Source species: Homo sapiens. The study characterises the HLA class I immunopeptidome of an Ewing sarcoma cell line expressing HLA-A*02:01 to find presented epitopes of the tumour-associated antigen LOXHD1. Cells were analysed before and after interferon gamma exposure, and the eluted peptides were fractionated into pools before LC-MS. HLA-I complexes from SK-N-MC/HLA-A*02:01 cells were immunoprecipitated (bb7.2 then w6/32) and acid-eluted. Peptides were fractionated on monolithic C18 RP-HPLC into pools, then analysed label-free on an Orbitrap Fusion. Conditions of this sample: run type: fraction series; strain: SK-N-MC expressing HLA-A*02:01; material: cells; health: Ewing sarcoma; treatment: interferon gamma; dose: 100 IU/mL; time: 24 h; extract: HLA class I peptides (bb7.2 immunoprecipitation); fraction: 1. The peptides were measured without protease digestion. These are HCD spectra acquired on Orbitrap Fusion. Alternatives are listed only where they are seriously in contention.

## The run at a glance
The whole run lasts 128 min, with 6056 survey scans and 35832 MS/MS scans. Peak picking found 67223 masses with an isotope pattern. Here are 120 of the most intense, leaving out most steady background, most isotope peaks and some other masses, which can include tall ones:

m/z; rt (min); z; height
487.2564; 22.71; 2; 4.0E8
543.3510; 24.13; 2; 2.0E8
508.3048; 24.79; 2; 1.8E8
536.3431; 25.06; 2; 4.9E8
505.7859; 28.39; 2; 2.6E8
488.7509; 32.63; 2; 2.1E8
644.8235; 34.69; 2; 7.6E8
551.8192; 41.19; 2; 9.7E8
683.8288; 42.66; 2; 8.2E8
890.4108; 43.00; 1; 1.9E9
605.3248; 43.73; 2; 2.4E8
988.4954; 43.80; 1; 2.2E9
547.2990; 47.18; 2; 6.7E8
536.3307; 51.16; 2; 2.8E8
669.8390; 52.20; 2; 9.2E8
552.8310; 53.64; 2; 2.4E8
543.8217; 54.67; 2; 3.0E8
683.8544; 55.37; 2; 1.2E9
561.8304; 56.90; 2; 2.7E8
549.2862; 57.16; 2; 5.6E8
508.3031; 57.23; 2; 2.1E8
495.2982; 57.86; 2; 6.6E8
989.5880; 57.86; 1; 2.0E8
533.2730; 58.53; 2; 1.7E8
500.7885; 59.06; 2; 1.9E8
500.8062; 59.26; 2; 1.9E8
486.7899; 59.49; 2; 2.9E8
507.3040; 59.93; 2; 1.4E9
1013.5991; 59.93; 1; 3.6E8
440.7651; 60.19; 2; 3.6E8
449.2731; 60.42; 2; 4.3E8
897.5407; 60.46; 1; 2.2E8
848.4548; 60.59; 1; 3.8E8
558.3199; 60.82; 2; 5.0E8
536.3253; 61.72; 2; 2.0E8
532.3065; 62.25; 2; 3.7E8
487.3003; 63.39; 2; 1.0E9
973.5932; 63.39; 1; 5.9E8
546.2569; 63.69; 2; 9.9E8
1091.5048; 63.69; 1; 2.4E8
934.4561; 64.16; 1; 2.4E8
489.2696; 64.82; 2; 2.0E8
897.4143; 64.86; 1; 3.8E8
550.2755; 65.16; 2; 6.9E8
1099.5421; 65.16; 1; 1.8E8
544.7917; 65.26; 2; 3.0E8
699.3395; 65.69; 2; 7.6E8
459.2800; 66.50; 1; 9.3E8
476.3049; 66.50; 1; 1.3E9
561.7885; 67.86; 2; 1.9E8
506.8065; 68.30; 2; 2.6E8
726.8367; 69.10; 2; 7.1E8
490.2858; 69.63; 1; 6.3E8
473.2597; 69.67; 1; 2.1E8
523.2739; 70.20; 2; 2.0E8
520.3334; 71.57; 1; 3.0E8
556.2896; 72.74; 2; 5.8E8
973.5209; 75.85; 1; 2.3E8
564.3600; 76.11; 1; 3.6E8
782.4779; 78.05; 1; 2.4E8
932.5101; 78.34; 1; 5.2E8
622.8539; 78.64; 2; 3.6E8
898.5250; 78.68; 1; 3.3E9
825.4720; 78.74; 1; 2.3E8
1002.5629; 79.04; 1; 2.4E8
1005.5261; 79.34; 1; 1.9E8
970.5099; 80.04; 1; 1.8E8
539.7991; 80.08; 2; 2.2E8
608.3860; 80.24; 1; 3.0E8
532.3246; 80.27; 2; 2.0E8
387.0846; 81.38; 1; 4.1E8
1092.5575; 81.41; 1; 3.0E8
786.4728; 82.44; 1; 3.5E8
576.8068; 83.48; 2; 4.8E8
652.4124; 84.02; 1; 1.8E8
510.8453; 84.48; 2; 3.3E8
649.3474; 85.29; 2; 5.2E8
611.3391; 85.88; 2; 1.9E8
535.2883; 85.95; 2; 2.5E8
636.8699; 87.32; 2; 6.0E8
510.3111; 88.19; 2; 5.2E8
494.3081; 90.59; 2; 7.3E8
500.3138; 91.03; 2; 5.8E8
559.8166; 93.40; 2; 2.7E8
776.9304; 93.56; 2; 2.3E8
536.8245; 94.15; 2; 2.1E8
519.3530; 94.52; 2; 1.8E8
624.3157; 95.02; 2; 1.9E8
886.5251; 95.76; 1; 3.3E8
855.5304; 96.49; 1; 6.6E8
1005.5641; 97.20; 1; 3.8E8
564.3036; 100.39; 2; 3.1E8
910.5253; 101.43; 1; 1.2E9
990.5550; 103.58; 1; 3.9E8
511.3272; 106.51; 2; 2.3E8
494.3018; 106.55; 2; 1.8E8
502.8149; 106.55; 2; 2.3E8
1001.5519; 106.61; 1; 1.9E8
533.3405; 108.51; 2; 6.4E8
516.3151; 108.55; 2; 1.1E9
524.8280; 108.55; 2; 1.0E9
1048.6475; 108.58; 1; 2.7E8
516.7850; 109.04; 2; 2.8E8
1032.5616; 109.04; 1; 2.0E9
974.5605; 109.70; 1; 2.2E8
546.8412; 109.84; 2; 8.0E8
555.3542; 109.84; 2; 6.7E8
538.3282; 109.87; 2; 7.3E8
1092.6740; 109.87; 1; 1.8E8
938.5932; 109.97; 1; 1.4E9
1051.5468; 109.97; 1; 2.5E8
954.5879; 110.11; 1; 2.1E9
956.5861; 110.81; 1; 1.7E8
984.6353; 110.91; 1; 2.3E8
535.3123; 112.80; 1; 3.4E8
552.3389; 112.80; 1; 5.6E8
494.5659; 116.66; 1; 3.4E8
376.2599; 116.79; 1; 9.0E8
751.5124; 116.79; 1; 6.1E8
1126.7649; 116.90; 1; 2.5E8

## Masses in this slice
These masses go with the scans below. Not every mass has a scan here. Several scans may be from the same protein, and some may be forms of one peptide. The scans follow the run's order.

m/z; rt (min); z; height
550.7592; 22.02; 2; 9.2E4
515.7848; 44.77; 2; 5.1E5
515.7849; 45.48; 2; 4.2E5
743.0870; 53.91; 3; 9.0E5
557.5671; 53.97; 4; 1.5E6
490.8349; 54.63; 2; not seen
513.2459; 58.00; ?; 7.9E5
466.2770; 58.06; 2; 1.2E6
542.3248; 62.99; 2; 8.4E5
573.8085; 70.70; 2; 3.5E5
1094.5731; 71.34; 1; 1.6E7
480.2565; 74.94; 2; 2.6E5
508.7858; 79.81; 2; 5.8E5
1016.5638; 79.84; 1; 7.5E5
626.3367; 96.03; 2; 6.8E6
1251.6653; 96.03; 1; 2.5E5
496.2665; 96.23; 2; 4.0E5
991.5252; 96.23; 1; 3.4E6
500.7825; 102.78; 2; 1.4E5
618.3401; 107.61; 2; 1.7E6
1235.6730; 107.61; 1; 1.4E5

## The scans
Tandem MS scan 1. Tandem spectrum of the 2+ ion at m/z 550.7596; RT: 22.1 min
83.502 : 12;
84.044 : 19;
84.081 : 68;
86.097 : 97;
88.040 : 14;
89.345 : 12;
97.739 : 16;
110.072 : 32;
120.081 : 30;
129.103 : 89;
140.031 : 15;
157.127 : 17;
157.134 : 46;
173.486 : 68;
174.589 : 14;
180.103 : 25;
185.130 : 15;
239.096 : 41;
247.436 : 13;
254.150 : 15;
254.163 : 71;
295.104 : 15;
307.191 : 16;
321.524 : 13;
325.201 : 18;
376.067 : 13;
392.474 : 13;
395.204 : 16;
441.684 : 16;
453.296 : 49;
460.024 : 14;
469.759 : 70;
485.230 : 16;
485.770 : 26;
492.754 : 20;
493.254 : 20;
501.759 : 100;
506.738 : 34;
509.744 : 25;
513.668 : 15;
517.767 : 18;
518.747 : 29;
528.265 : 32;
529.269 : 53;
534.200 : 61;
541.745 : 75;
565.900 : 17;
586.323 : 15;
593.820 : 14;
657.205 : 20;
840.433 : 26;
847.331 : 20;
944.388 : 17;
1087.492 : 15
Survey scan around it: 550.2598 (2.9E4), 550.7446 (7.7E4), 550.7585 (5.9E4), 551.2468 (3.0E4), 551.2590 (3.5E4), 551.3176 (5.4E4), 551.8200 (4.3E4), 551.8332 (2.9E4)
Peak identities: nothing assigned
Top candidate: unassigned

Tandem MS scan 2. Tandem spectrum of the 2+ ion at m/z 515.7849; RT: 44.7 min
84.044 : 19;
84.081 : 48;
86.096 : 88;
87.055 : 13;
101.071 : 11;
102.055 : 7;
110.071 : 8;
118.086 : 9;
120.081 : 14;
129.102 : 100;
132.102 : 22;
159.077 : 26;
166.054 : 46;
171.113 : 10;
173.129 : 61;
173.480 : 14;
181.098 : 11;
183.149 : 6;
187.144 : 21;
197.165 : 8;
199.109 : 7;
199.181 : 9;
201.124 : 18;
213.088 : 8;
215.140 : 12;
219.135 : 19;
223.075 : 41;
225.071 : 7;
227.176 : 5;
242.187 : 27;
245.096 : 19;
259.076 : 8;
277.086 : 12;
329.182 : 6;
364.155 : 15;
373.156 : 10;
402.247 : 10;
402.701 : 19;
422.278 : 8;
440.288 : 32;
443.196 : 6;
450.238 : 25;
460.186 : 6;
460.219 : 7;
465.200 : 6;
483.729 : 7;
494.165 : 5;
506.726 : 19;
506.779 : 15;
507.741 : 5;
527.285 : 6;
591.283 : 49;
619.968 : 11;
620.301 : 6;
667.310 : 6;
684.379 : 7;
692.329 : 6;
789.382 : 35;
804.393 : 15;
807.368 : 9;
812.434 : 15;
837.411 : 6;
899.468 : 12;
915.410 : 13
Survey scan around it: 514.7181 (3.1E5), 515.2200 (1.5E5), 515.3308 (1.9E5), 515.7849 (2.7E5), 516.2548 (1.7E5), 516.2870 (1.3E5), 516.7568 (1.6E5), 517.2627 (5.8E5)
Peak identities:
132.102 → y1
219.135 → y2
591.283 → y5
692.329 → y6
789.382 → y7
242.187 → b2
440.288 → b4
684.379 → b6
812.434 → b7
899.468 → b8
450.238 → b8^2
201.124 → y2-18
329.182 → y3-18
527.285 → y5-64
422.278 → b4-18
506.779 → precursor-18^2
373.156 → PM[Oxidation]Q internal
443.196 → PTPM[Oxidation] internal
460.186 → PM[Oxidation]QS internal
84.044 → imm(Q-17)
84.081 → imm(K-17)
86.096 → imm(L/I)
101.071 → imm(Q)
Top candidate: KLPTPM[Oxidation]QSL - secure

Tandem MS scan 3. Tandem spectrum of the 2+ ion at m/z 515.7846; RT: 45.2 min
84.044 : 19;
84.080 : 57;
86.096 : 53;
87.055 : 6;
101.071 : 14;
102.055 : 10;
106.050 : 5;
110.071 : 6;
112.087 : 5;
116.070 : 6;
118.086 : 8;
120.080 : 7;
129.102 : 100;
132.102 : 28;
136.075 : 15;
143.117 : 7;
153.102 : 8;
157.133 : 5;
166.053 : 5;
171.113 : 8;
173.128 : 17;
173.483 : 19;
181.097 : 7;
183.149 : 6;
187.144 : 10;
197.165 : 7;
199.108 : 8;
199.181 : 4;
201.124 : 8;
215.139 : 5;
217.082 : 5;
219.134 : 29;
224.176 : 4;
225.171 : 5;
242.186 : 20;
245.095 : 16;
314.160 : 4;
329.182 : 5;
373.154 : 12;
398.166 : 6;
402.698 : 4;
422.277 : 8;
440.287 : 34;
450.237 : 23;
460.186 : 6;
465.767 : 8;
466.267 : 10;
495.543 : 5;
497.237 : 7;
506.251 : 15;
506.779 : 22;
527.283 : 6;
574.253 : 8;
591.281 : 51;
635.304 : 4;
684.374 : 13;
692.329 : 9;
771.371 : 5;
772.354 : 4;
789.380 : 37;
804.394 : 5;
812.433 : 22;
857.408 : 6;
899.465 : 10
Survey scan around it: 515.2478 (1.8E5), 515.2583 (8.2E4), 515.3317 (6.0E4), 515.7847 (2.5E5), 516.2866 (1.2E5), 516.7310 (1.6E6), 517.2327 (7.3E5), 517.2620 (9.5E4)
The same precursor as scan 2. The peaks in common include scan 2's b7, b8, b8^2, y1, y2, y5, y6 and y7.
Peak identities:
132.102 → y1
219.134 → y2
591.281 → y5
692.329 → y6
789.380 → y7
242.186 → b2
440.287 → b4
684.374 → b6
812.433 → b7
899.465 → b8
450.237 → b8^2
201.124 → y2-18
329.182 → y3-18
527.283 → y5-64
574.253 → y5-17
771.371 → y7-18
772.354 → y7-17
224.176 → b2-18
422.277 → b4-18
506.779 → precursor-18^2
171.113 → PT-28 internal
181.097 → PT-18 internal
199.108 → PT internal
245.095 → PM[Oxidation] internal
373.154 → PM[Oxidation]Q internal
460.186 → PM[Oxidation]QS internal
84.044 → imm(Q-17)
84.080 → imm(K-17)
86.096 → imm(L/I)
101.071 → imm(Q)
Top candidate: KLPTPM[Oxidation]QSL - secure

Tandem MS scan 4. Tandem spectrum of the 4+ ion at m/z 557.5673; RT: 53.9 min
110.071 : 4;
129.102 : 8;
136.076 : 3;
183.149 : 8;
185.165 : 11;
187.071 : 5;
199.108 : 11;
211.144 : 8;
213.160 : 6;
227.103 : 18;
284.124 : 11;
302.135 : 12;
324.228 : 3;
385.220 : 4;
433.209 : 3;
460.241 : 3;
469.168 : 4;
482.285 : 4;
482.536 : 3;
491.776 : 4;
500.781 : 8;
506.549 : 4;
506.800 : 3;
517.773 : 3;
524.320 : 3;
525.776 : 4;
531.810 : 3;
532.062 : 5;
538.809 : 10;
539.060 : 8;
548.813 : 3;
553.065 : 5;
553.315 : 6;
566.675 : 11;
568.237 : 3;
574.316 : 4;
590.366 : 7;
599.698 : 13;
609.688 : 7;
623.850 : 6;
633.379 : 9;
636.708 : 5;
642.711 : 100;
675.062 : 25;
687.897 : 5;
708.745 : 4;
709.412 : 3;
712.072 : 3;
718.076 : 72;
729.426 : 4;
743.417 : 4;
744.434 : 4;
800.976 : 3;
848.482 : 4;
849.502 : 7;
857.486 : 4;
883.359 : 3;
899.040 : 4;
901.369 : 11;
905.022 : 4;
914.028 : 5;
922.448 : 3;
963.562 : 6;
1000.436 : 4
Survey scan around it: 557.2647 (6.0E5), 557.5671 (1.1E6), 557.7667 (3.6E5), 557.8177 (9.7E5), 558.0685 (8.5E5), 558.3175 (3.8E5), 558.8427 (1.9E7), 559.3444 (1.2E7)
Peak identities:
302.135 → y3
460.241 → b8^2
623.850 → b11^2
687.897 → b12^2
849.502 → b15^2
566.675 → b15^3
899.040 → b16^2
599.698 → b16^3
963.562 → b17^2
642.711 → b17^3
675.062 → b18^3
718.076 → b19^3
187.071 → y2-18
284.124 → y3-18
482.285 → y9-18^2
553.065 → precursor-18^4
553.315 → precursor-17^4
183.149 → PL-28 internal
185.165 → LV-28 internal
199.108 → PE-28 internal
211.144 → PL internal
213.160 → LV internal
227.103 → PE internal
324.228 → PLL internal
110.071 → imm(H)
Top candidate: VPEHGRKDTIIKPLLVEPEG - probable

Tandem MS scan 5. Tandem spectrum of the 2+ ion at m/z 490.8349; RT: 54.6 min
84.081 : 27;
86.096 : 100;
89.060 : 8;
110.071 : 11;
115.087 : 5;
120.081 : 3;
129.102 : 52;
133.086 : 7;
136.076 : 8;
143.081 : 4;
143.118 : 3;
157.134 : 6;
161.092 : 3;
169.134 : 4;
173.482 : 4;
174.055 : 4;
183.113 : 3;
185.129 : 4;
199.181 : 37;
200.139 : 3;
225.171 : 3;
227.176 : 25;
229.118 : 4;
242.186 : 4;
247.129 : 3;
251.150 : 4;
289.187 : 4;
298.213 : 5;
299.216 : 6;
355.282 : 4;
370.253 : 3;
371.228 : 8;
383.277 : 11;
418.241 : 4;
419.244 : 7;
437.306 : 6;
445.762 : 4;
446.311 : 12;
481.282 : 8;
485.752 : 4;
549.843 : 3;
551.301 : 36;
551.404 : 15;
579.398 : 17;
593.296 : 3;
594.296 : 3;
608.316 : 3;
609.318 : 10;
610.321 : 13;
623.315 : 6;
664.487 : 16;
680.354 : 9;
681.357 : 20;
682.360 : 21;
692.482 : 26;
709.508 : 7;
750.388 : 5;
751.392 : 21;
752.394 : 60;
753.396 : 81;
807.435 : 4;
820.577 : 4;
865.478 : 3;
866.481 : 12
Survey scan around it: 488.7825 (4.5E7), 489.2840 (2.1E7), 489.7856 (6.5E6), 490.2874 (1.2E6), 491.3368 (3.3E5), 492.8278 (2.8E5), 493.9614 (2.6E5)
Peak identities:
161.092 → y2
289.187 → y3
383.277 → b3
579.398 → b5
692.482 → b6
820.577 → b7
446.311 → b8^2
143.081 → y2-18
437.306 → b8-18^2
355.282 → a3
551.404 → a5
664.487 → a6
84.081 → imm(K-17)
86.096 → imm(L/I)
Top candidate: RLIPVLKAA - secure

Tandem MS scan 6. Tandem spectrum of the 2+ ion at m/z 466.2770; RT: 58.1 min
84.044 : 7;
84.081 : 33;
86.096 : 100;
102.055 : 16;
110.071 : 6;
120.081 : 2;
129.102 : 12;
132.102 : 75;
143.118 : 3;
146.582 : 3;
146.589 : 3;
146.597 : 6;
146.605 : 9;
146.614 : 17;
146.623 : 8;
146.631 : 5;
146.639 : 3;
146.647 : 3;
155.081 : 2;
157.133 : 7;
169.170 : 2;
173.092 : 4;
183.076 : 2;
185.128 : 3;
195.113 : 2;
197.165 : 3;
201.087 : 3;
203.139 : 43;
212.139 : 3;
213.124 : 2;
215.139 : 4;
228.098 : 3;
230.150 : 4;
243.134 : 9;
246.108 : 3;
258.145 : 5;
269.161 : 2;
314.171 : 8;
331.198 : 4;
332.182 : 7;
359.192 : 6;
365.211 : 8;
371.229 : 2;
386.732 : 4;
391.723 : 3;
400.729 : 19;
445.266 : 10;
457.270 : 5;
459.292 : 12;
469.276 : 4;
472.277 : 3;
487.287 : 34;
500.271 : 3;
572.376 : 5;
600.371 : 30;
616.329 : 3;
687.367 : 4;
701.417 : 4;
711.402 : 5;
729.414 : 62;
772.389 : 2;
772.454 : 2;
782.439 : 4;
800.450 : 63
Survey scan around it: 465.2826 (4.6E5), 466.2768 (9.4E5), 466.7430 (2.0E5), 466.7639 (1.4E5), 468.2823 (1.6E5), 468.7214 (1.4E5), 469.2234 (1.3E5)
Peak identities:
132.102 → y1
203.139 → y2
332.182 → y3
445.266 → y4
230.150 → b2
487.287 → b5
600.371 → b6
729.414 → b7
365.211 → b7^2
800.450 → b8
400.729 → b8^2
185.128 → y2-18
314.171 → y3-18
212.139 → b2-18
213.124 → b2-17
469.276 → b5-18
711.402 → b7-18
782.439 → b8-18
391.723 → b8-18^2
459.292 → a5
572.376 → a6
701.417 → a7
772.454 → a8
457.270 → precursor-18^2
173.092 → EA-28 internal
183.076 → EA-18 internal
201.087 → EA internal
215.139 → IE-28 internal
228.098 → TSG-18 internal
243.134 → IE internal
246.108 → TSG internal
258.145 → SGI internal
359.192 → TSGI internal
371.229 → SGII internal
84.044 → imm(E-18)
84.081 → imm(K-17)
86.096 → imm(L/I)
102.055 → imm(E)
Top candidate: KTSGIIEAL - secure

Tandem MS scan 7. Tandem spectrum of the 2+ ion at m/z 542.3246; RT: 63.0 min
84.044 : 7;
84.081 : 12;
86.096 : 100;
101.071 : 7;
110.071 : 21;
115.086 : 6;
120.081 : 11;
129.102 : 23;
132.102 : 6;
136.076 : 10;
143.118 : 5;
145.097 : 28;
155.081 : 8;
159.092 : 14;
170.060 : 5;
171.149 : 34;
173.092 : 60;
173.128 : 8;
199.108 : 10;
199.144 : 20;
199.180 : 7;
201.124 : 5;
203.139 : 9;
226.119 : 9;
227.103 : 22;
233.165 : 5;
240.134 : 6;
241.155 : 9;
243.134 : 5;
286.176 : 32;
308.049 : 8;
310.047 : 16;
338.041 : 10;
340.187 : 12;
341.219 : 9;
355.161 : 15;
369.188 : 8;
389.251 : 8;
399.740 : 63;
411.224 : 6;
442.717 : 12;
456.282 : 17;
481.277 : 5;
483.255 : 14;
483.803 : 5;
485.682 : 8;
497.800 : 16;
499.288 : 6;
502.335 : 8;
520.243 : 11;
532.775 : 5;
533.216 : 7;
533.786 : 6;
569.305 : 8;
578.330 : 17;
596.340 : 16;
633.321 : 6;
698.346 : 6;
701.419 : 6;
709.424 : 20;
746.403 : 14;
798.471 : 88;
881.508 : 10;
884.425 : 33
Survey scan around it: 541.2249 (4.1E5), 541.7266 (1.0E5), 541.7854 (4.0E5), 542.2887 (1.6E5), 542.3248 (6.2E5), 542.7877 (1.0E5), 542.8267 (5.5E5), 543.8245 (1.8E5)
Peak identities:
203.139 → y2
701.419 → y7
798.471 → y8
399.740 → y8^2
456.282 → y9^2
173.092 → b2
286.176 → b3
881.508 → b9
497.800 → b10^2
155.081 → b2-18
145.097 → a2
226.119 → PGA internal
355.161 → PGAE internal
483.255 → PGAEK internal
596.340 → PGAEKL internal
84.044 → imm(E-18)
84.081 → imm(K-17)
86.096 → imm(L/I)
Top candidate: TALPGAEKLLA - secure

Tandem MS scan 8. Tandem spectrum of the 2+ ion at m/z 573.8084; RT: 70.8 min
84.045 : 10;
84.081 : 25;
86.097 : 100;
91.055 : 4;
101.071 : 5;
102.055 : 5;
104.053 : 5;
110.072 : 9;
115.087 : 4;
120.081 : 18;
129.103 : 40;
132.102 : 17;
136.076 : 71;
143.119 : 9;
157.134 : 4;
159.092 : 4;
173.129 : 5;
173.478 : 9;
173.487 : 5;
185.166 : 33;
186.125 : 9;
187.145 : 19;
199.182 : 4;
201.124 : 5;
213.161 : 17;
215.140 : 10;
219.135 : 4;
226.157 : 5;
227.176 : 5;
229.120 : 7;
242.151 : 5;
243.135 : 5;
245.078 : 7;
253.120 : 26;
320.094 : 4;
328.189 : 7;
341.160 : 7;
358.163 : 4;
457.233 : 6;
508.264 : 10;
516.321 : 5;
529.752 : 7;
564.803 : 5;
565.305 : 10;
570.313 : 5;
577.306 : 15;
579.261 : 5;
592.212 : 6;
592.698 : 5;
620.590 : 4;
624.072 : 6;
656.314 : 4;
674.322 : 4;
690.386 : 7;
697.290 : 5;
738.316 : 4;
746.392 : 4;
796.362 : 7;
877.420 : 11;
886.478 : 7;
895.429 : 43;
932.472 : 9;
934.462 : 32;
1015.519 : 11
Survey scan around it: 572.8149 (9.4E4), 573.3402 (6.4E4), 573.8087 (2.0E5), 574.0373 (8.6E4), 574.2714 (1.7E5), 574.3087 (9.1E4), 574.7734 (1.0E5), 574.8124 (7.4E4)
Peak identities:
132.102 → y1
577.306 → y5
690.386 → y6
934.462 → y8
213.161 → b2
328.189 → b3
457.233 → b4
570.313 → b5
886.478 → b8
1015.519 → b9
508.264 → b9^2
243.135 → y2-18
185.166 → a2
564.803 → precursor-18^2
565.305 → precursor-17^2
358.163 → IDE internal
84.045 → imm(E-18)
84.081 → imm(K-17)
86.097 → imm(L/I)
102.055 → imm(E)
104.053 → imm(M)
Top candidate: VIDEIGKMEL - secure

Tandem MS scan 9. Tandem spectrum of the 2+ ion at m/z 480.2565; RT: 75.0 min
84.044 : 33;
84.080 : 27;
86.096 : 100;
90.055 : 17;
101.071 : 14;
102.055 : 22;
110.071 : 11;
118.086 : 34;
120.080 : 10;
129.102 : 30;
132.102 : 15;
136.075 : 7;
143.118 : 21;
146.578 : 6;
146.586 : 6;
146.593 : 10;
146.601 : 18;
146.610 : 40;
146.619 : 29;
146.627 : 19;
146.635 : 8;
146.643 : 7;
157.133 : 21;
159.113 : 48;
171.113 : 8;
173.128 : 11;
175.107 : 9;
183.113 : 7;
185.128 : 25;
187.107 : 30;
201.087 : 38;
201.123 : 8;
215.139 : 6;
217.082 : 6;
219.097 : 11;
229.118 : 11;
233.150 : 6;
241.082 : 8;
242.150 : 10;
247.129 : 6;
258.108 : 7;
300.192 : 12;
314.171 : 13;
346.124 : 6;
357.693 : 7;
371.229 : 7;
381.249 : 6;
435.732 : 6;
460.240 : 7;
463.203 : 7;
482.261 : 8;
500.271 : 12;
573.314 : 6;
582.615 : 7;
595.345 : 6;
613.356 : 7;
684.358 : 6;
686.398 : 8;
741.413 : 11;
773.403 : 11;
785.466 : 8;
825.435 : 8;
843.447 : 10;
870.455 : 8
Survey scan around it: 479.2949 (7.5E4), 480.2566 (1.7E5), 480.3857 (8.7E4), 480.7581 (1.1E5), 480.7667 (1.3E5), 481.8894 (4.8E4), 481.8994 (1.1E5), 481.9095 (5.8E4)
Peak identities:
90.055 → y1
219.097 → y2
460.240 → y4
773.403 → y7
187.107 → b2
300.192 → b3
371.229 → b4
500.271 → b5
613.356 → b6
741.413 → b7
870.455 → b8
201.087 → y2-18
482.261 → b5-18
595.345 → b6-18
159.113 → a2
314.171 → LAE internal
84.044 → imm(E-18)
86.096 → imm(L/I)
101.071 → imm(Q)
102.055 → imm(E)
Top candidate: SVLAELQEA - favoured; else KIEELQEA - outside chance
The evidence is split between these peptides.

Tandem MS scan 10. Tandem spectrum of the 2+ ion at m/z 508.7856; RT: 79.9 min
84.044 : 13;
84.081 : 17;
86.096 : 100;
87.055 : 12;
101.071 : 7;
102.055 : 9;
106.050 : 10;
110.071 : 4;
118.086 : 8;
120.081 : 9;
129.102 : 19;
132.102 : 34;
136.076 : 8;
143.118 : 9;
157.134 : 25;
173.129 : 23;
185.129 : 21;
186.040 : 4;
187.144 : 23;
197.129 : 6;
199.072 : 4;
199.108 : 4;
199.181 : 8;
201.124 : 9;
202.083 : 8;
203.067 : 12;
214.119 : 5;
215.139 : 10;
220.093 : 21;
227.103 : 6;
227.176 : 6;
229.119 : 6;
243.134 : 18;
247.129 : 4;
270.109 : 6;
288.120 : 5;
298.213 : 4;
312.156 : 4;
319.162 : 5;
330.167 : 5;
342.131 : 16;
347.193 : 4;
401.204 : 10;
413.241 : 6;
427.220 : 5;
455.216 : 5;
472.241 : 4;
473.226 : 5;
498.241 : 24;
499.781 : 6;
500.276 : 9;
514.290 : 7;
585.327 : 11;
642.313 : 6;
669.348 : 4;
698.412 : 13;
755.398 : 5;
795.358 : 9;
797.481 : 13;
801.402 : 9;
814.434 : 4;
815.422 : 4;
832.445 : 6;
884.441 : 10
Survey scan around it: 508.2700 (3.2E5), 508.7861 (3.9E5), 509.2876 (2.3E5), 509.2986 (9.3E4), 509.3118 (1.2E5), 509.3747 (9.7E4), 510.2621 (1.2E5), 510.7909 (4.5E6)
Peak identities:
106.050 → y1
220.093 → y2
319.162 → y3
832.445 → y8
185.129 → b2
298.213 → b3
413.241 → b4
514.290 → b5
585.327 → b6
698.412 → b7
797.481 → b8
202.083 → y2-18
203.067 → y2-17
814.434 → y8-18
815.422 → y8-17
157.134 → a2
499.781 → precursor-18^2
500.276 → precursor-17^2
199.181 → LL-28 internal
201.124 → LD-28 internal
214.119 → VN internal
227.176 → LL internal
229.119 → LD internal
270.109 → DTA-18 internal
288.120 → DTA internal
312.156 → LDT-18 internal
330.167 → LDT internal
401.204 → LDTA internal
86.096 → imm(L/I)
87.055 → imm(N)
Top candidate: ALLDTALVNS - secure

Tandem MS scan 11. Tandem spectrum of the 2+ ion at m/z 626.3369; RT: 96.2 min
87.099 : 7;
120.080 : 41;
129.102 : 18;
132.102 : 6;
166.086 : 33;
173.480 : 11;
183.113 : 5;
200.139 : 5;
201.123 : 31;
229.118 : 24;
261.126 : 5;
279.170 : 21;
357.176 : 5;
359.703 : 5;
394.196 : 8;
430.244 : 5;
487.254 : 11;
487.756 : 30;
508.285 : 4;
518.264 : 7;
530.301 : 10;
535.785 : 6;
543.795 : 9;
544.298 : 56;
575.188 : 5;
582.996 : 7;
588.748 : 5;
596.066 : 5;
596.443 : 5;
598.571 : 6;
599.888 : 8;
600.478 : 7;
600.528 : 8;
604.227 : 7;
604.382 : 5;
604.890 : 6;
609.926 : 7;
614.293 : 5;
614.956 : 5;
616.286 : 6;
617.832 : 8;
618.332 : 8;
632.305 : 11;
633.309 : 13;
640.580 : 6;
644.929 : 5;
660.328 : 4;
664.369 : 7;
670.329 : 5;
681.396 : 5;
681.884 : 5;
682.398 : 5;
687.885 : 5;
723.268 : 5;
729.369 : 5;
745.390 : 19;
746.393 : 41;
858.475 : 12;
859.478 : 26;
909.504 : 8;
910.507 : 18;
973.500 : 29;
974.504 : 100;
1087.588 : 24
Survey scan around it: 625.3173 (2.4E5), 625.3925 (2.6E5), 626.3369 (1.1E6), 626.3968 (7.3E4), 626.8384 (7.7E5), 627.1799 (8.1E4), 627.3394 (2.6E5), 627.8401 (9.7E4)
Peak identities:
166.086 → y1
279.170 → y2
394.196 → y3
518.264 → b4
632.305 → b5
745.390 → b6
858.475 → b7
973.500 → b8
487.254 → b8^2
543.795 → b9^2
614.293 → b5-18
681.396 → b6-64
909.504 → b8-64
357.176 → LEN internal
120.080 → imm(F)
Top candidate: KM[Oxidation]LENIIDLF - secure

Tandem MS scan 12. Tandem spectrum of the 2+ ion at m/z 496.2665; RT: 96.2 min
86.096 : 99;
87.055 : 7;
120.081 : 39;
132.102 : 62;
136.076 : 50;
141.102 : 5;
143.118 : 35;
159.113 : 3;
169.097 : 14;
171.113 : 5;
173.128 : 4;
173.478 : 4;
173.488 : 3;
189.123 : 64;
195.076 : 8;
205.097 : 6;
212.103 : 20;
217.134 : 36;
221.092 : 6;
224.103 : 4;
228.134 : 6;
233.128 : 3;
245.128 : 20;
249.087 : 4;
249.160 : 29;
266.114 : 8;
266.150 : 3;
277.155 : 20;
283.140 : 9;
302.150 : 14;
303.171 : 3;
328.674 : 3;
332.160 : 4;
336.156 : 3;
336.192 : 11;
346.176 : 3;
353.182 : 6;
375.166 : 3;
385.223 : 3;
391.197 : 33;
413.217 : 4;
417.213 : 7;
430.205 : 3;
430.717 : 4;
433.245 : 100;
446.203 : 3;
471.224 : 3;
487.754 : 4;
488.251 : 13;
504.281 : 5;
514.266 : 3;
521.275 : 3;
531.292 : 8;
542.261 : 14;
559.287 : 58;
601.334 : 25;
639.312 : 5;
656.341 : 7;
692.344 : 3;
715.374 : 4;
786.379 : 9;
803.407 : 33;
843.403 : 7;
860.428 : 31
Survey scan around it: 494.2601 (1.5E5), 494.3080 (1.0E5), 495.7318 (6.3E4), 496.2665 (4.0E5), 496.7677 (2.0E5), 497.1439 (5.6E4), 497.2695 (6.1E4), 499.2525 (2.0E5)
Peak identities:
132.102 → y1
189.123 → y2
336.192 → y3
433.245 → y4
504.281 → y5
601.334 → y6
715.374 → y7
277.155 → b2
391.197 → b3
488.251 → b4
559.287 → b5
656.341 → b6
803.407 → b7
860.428 → b8
171.113 → y2-18
471.224 → b4-17
542.261 → b5-17
639.312 → b6-17
786.379 → b7-17
843.403 → b8-17
249.160 → a2
531.292 → a5
487.754 → precursor-17^2
141.102 → PA-28 internal
169.097 → PA internal
205.097 → FG internal
212.103 → NP internal
217.134 → PF-28 internal
228.134 → LN internal
245.128 → PF internal
266.150 → PAP internal
283.140 → NPA internal
302.150 → PFG internal
413.217 → PAPF internal
86.096 → imm(L/I)
87.055 → imm(N)
120.081 → imm(F)
136.076 → imm(Y)
Top candidate: YLNPAPFGL - secure

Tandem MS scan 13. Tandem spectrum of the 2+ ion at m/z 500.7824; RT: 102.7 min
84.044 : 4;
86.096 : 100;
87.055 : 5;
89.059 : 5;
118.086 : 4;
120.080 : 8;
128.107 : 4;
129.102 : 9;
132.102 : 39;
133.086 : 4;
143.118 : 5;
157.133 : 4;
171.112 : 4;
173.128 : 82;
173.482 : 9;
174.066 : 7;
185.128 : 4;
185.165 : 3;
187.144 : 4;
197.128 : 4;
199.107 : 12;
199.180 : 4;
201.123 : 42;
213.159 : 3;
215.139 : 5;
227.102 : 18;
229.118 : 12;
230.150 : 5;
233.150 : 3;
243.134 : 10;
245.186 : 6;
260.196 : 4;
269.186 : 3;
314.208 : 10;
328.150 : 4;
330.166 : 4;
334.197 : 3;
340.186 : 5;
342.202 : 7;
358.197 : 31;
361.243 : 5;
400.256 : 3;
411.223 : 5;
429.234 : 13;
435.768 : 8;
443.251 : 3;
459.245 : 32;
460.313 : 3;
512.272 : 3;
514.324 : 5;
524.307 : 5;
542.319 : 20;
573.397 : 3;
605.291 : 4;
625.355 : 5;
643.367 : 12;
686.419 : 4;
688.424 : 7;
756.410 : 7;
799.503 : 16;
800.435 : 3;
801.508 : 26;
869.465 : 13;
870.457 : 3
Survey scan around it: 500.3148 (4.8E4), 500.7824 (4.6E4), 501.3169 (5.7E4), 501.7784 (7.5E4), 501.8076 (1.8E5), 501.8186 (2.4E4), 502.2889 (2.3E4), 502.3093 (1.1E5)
Peak identities:
132.102 → y1
358.197 → y3
800.435 → y7
201.123 → b2
314.208 → b3
429.234 → b4
643.367 → b6
869.465 → b8
243.134 → y2-18
340.186 → y3-18
411.223 → b4-18
512.272 → b5-18
625.355 → b6-18
173.128 → a2
187.144 → TI-28 internal
197.128 → TI-18 internal
199.107 → PE-28 internal
215.139 → TI internal
227.102 → PE internal
229.118 → ID internal
330.166 → IDT internal
342.202 → LID internal
443.251 → LIDT internal
84.044 → imm(E-18)
86.096 → imm(L/I)
Top candidate: SLIDTIPEL - uncertain; else SLIDITPEL - outside chance
These differ by one swap of neighbours.

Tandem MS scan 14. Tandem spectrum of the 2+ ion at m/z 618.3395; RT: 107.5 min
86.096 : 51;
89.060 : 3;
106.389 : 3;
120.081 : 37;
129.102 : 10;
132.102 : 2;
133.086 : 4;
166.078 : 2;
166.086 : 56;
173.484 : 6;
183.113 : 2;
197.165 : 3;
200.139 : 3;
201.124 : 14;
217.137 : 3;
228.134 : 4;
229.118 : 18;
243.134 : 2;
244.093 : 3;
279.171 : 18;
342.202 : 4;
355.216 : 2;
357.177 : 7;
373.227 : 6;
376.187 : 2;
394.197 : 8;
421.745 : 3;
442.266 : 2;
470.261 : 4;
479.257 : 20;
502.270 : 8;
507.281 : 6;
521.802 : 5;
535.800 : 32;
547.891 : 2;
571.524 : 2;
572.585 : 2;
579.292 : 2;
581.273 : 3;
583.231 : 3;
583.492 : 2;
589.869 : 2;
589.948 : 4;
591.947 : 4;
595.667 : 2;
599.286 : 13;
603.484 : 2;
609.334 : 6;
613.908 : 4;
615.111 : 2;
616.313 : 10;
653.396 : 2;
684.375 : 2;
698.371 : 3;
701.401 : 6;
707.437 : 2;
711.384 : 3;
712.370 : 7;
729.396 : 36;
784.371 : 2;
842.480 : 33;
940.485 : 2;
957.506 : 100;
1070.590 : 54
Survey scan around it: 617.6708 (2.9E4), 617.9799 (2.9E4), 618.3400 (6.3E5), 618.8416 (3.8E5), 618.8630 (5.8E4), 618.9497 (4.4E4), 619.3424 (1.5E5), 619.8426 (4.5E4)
Against scan 11, the neutral mass is about 15.99 Da lighter. The peaks in common include that scan's y1, y2 and y3. Shifted by that mass: that scan's b4 to 502.270, b5 to 616.313, b6 to 729.396, b7 to 842.480, b8 to 957.506.
Peak identities:
166.086 → y1
279.171 → y2
394.197 → y3
507.281 → y4
373.227 → b3
502.270 → b4
616.313 → b5
729.396 → b6
842.480 → b7
421.745 → b7^2
957.506 → b8
479.257 → b8^2
1070.590 → b9
535.800 → b9^2
376.187 → y3-18
355.216 → b3-18
599.286 → b5-17
711.384 → b6-18
712.370 → b6-17
940.485 → b8-17
701.401 → a6
609.334 → precursor-18^2
200.139 → NI-28 internal
201.124 → ID-28 internal
228.134 → NI internal
229.118 → ID internal
243.134 → LE internal
244.093 → EN internal
342.202 → IID internal
357.177 → LEN internal
470.261 → LENI internal
86.096 → imm(L/I)
120.081 → imm(F)
Top candidate: KMLENIIDLF - secure

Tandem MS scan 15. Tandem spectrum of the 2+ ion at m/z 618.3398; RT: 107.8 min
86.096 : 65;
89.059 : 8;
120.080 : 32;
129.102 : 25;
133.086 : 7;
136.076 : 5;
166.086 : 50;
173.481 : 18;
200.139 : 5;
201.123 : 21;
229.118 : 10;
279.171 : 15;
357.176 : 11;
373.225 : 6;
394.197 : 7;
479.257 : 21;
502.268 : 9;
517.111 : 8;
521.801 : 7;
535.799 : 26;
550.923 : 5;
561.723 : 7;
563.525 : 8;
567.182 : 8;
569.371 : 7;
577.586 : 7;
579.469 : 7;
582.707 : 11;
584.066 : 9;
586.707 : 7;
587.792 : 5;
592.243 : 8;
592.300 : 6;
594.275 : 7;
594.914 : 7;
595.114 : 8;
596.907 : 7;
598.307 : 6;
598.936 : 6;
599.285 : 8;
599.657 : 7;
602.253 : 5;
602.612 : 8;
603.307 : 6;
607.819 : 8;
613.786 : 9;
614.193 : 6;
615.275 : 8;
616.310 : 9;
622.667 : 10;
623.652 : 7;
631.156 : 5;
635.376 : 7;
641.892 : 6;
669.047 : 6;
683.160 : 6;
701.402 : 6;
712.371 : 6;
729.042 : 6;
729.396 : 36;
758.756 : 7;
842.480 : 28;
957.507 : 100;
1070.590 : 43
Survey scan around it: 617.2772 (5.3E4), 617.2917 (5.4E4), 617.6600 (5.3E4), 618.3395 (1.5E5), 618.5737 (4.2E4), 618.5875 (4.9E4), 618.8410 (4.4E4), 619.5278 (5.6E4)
Same precursor as scan 14 and at about the same time. Shared peaks include that scan's b7, b8, b8^2, b9, b9^2, y1, y2 and y3.
Peak identities:
166.086 → y1
279.171 → y2
394.197 → y3
373.225 → b3
502.268 → b4
616.310 → b5
729.396 → b6
842.480 → b7
957.507 → b8
479.257 → b8^2
1070.590 → b9
535.799 → b9^2
599.285 → b5-17
712.371 → b6-17
701.402 → a6
201.123 → ID-28 internal
229.118 → ID internal
357.176 → LEN internal
86.096 → imm(L/I)
120.080 → imm(F)
Top candidate: KMLENIIDLF - secure

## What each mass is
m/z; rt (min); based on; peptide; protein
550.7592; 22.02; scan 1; unlabelled; -
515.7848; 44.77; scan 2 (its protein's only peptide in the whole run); KLPTPM[Oxidation]QSL; KANSL3 (rests on one peptide)
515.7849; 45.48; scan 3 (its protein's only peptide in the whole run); KLPTPM[Oxidation]QSL; KANSL3 (rests on one peptide)
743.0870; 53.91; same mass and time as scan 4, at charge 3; VPEHGRKDTIIKPLLVEPEG; A2M of Bos taurus, a contaminant
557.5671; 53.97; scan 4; VPEHGRKDTIIKPLLVEPEG; A2M of Bos taurus, a contaminant
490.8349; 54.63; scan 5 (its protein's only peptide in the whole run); RLIPVLKAA; PACRGL (rests on one peptide)
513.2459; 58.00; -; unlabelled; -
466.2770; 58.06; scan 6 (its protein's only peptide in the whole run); KTSGIIEAL; ZUP1 (rests on one peptide)
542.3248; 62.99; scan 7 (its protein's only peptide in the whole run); TALPGAEKLLA; ZNF703 (rests on one peptide)
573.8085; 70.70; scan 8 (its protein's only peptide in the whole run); VIDEIGKMEL; NTPCR (rests on one peptide)
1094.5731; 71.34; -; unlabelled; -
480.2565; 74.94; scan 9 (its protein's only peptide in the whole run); SVLAELQEA (uncertain); DALRD3, if the peptide is right (rests on one peptide)
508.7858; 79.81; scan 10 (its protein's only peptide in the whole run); ALLDTALVNS; ZXDA (or a close relative) (rests on one peptide)
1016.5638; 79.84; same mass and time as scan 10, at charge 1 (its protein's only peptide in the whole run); ALLDTALVNS; ZXDA (or a close relative) (rests on one peptide)
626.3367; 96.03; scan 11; KM[Oxidation]LENIIDLF; PGM3
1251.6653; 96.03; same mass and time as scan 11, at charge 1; KM[Oxidation]LENIIDLF; PGM3
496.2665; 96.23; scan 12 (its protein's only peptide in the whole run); YLNPAPFGL; ZNF414 (rests on one peptide)
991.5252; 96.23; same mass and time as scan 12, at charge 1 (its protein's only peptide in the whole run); YLNPAPFGL; ZNF414 (rests on one peptide)
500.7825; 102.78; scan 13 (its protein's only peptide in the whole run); SLIDTIPEL (only a guess); ADGRG4, if the peptide is right (rests on one peptide)
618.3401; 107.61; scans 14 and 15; KMLENIIDLF; PGM3
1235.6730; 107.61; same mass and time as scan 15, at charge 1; KMLENIIDLF; PGM3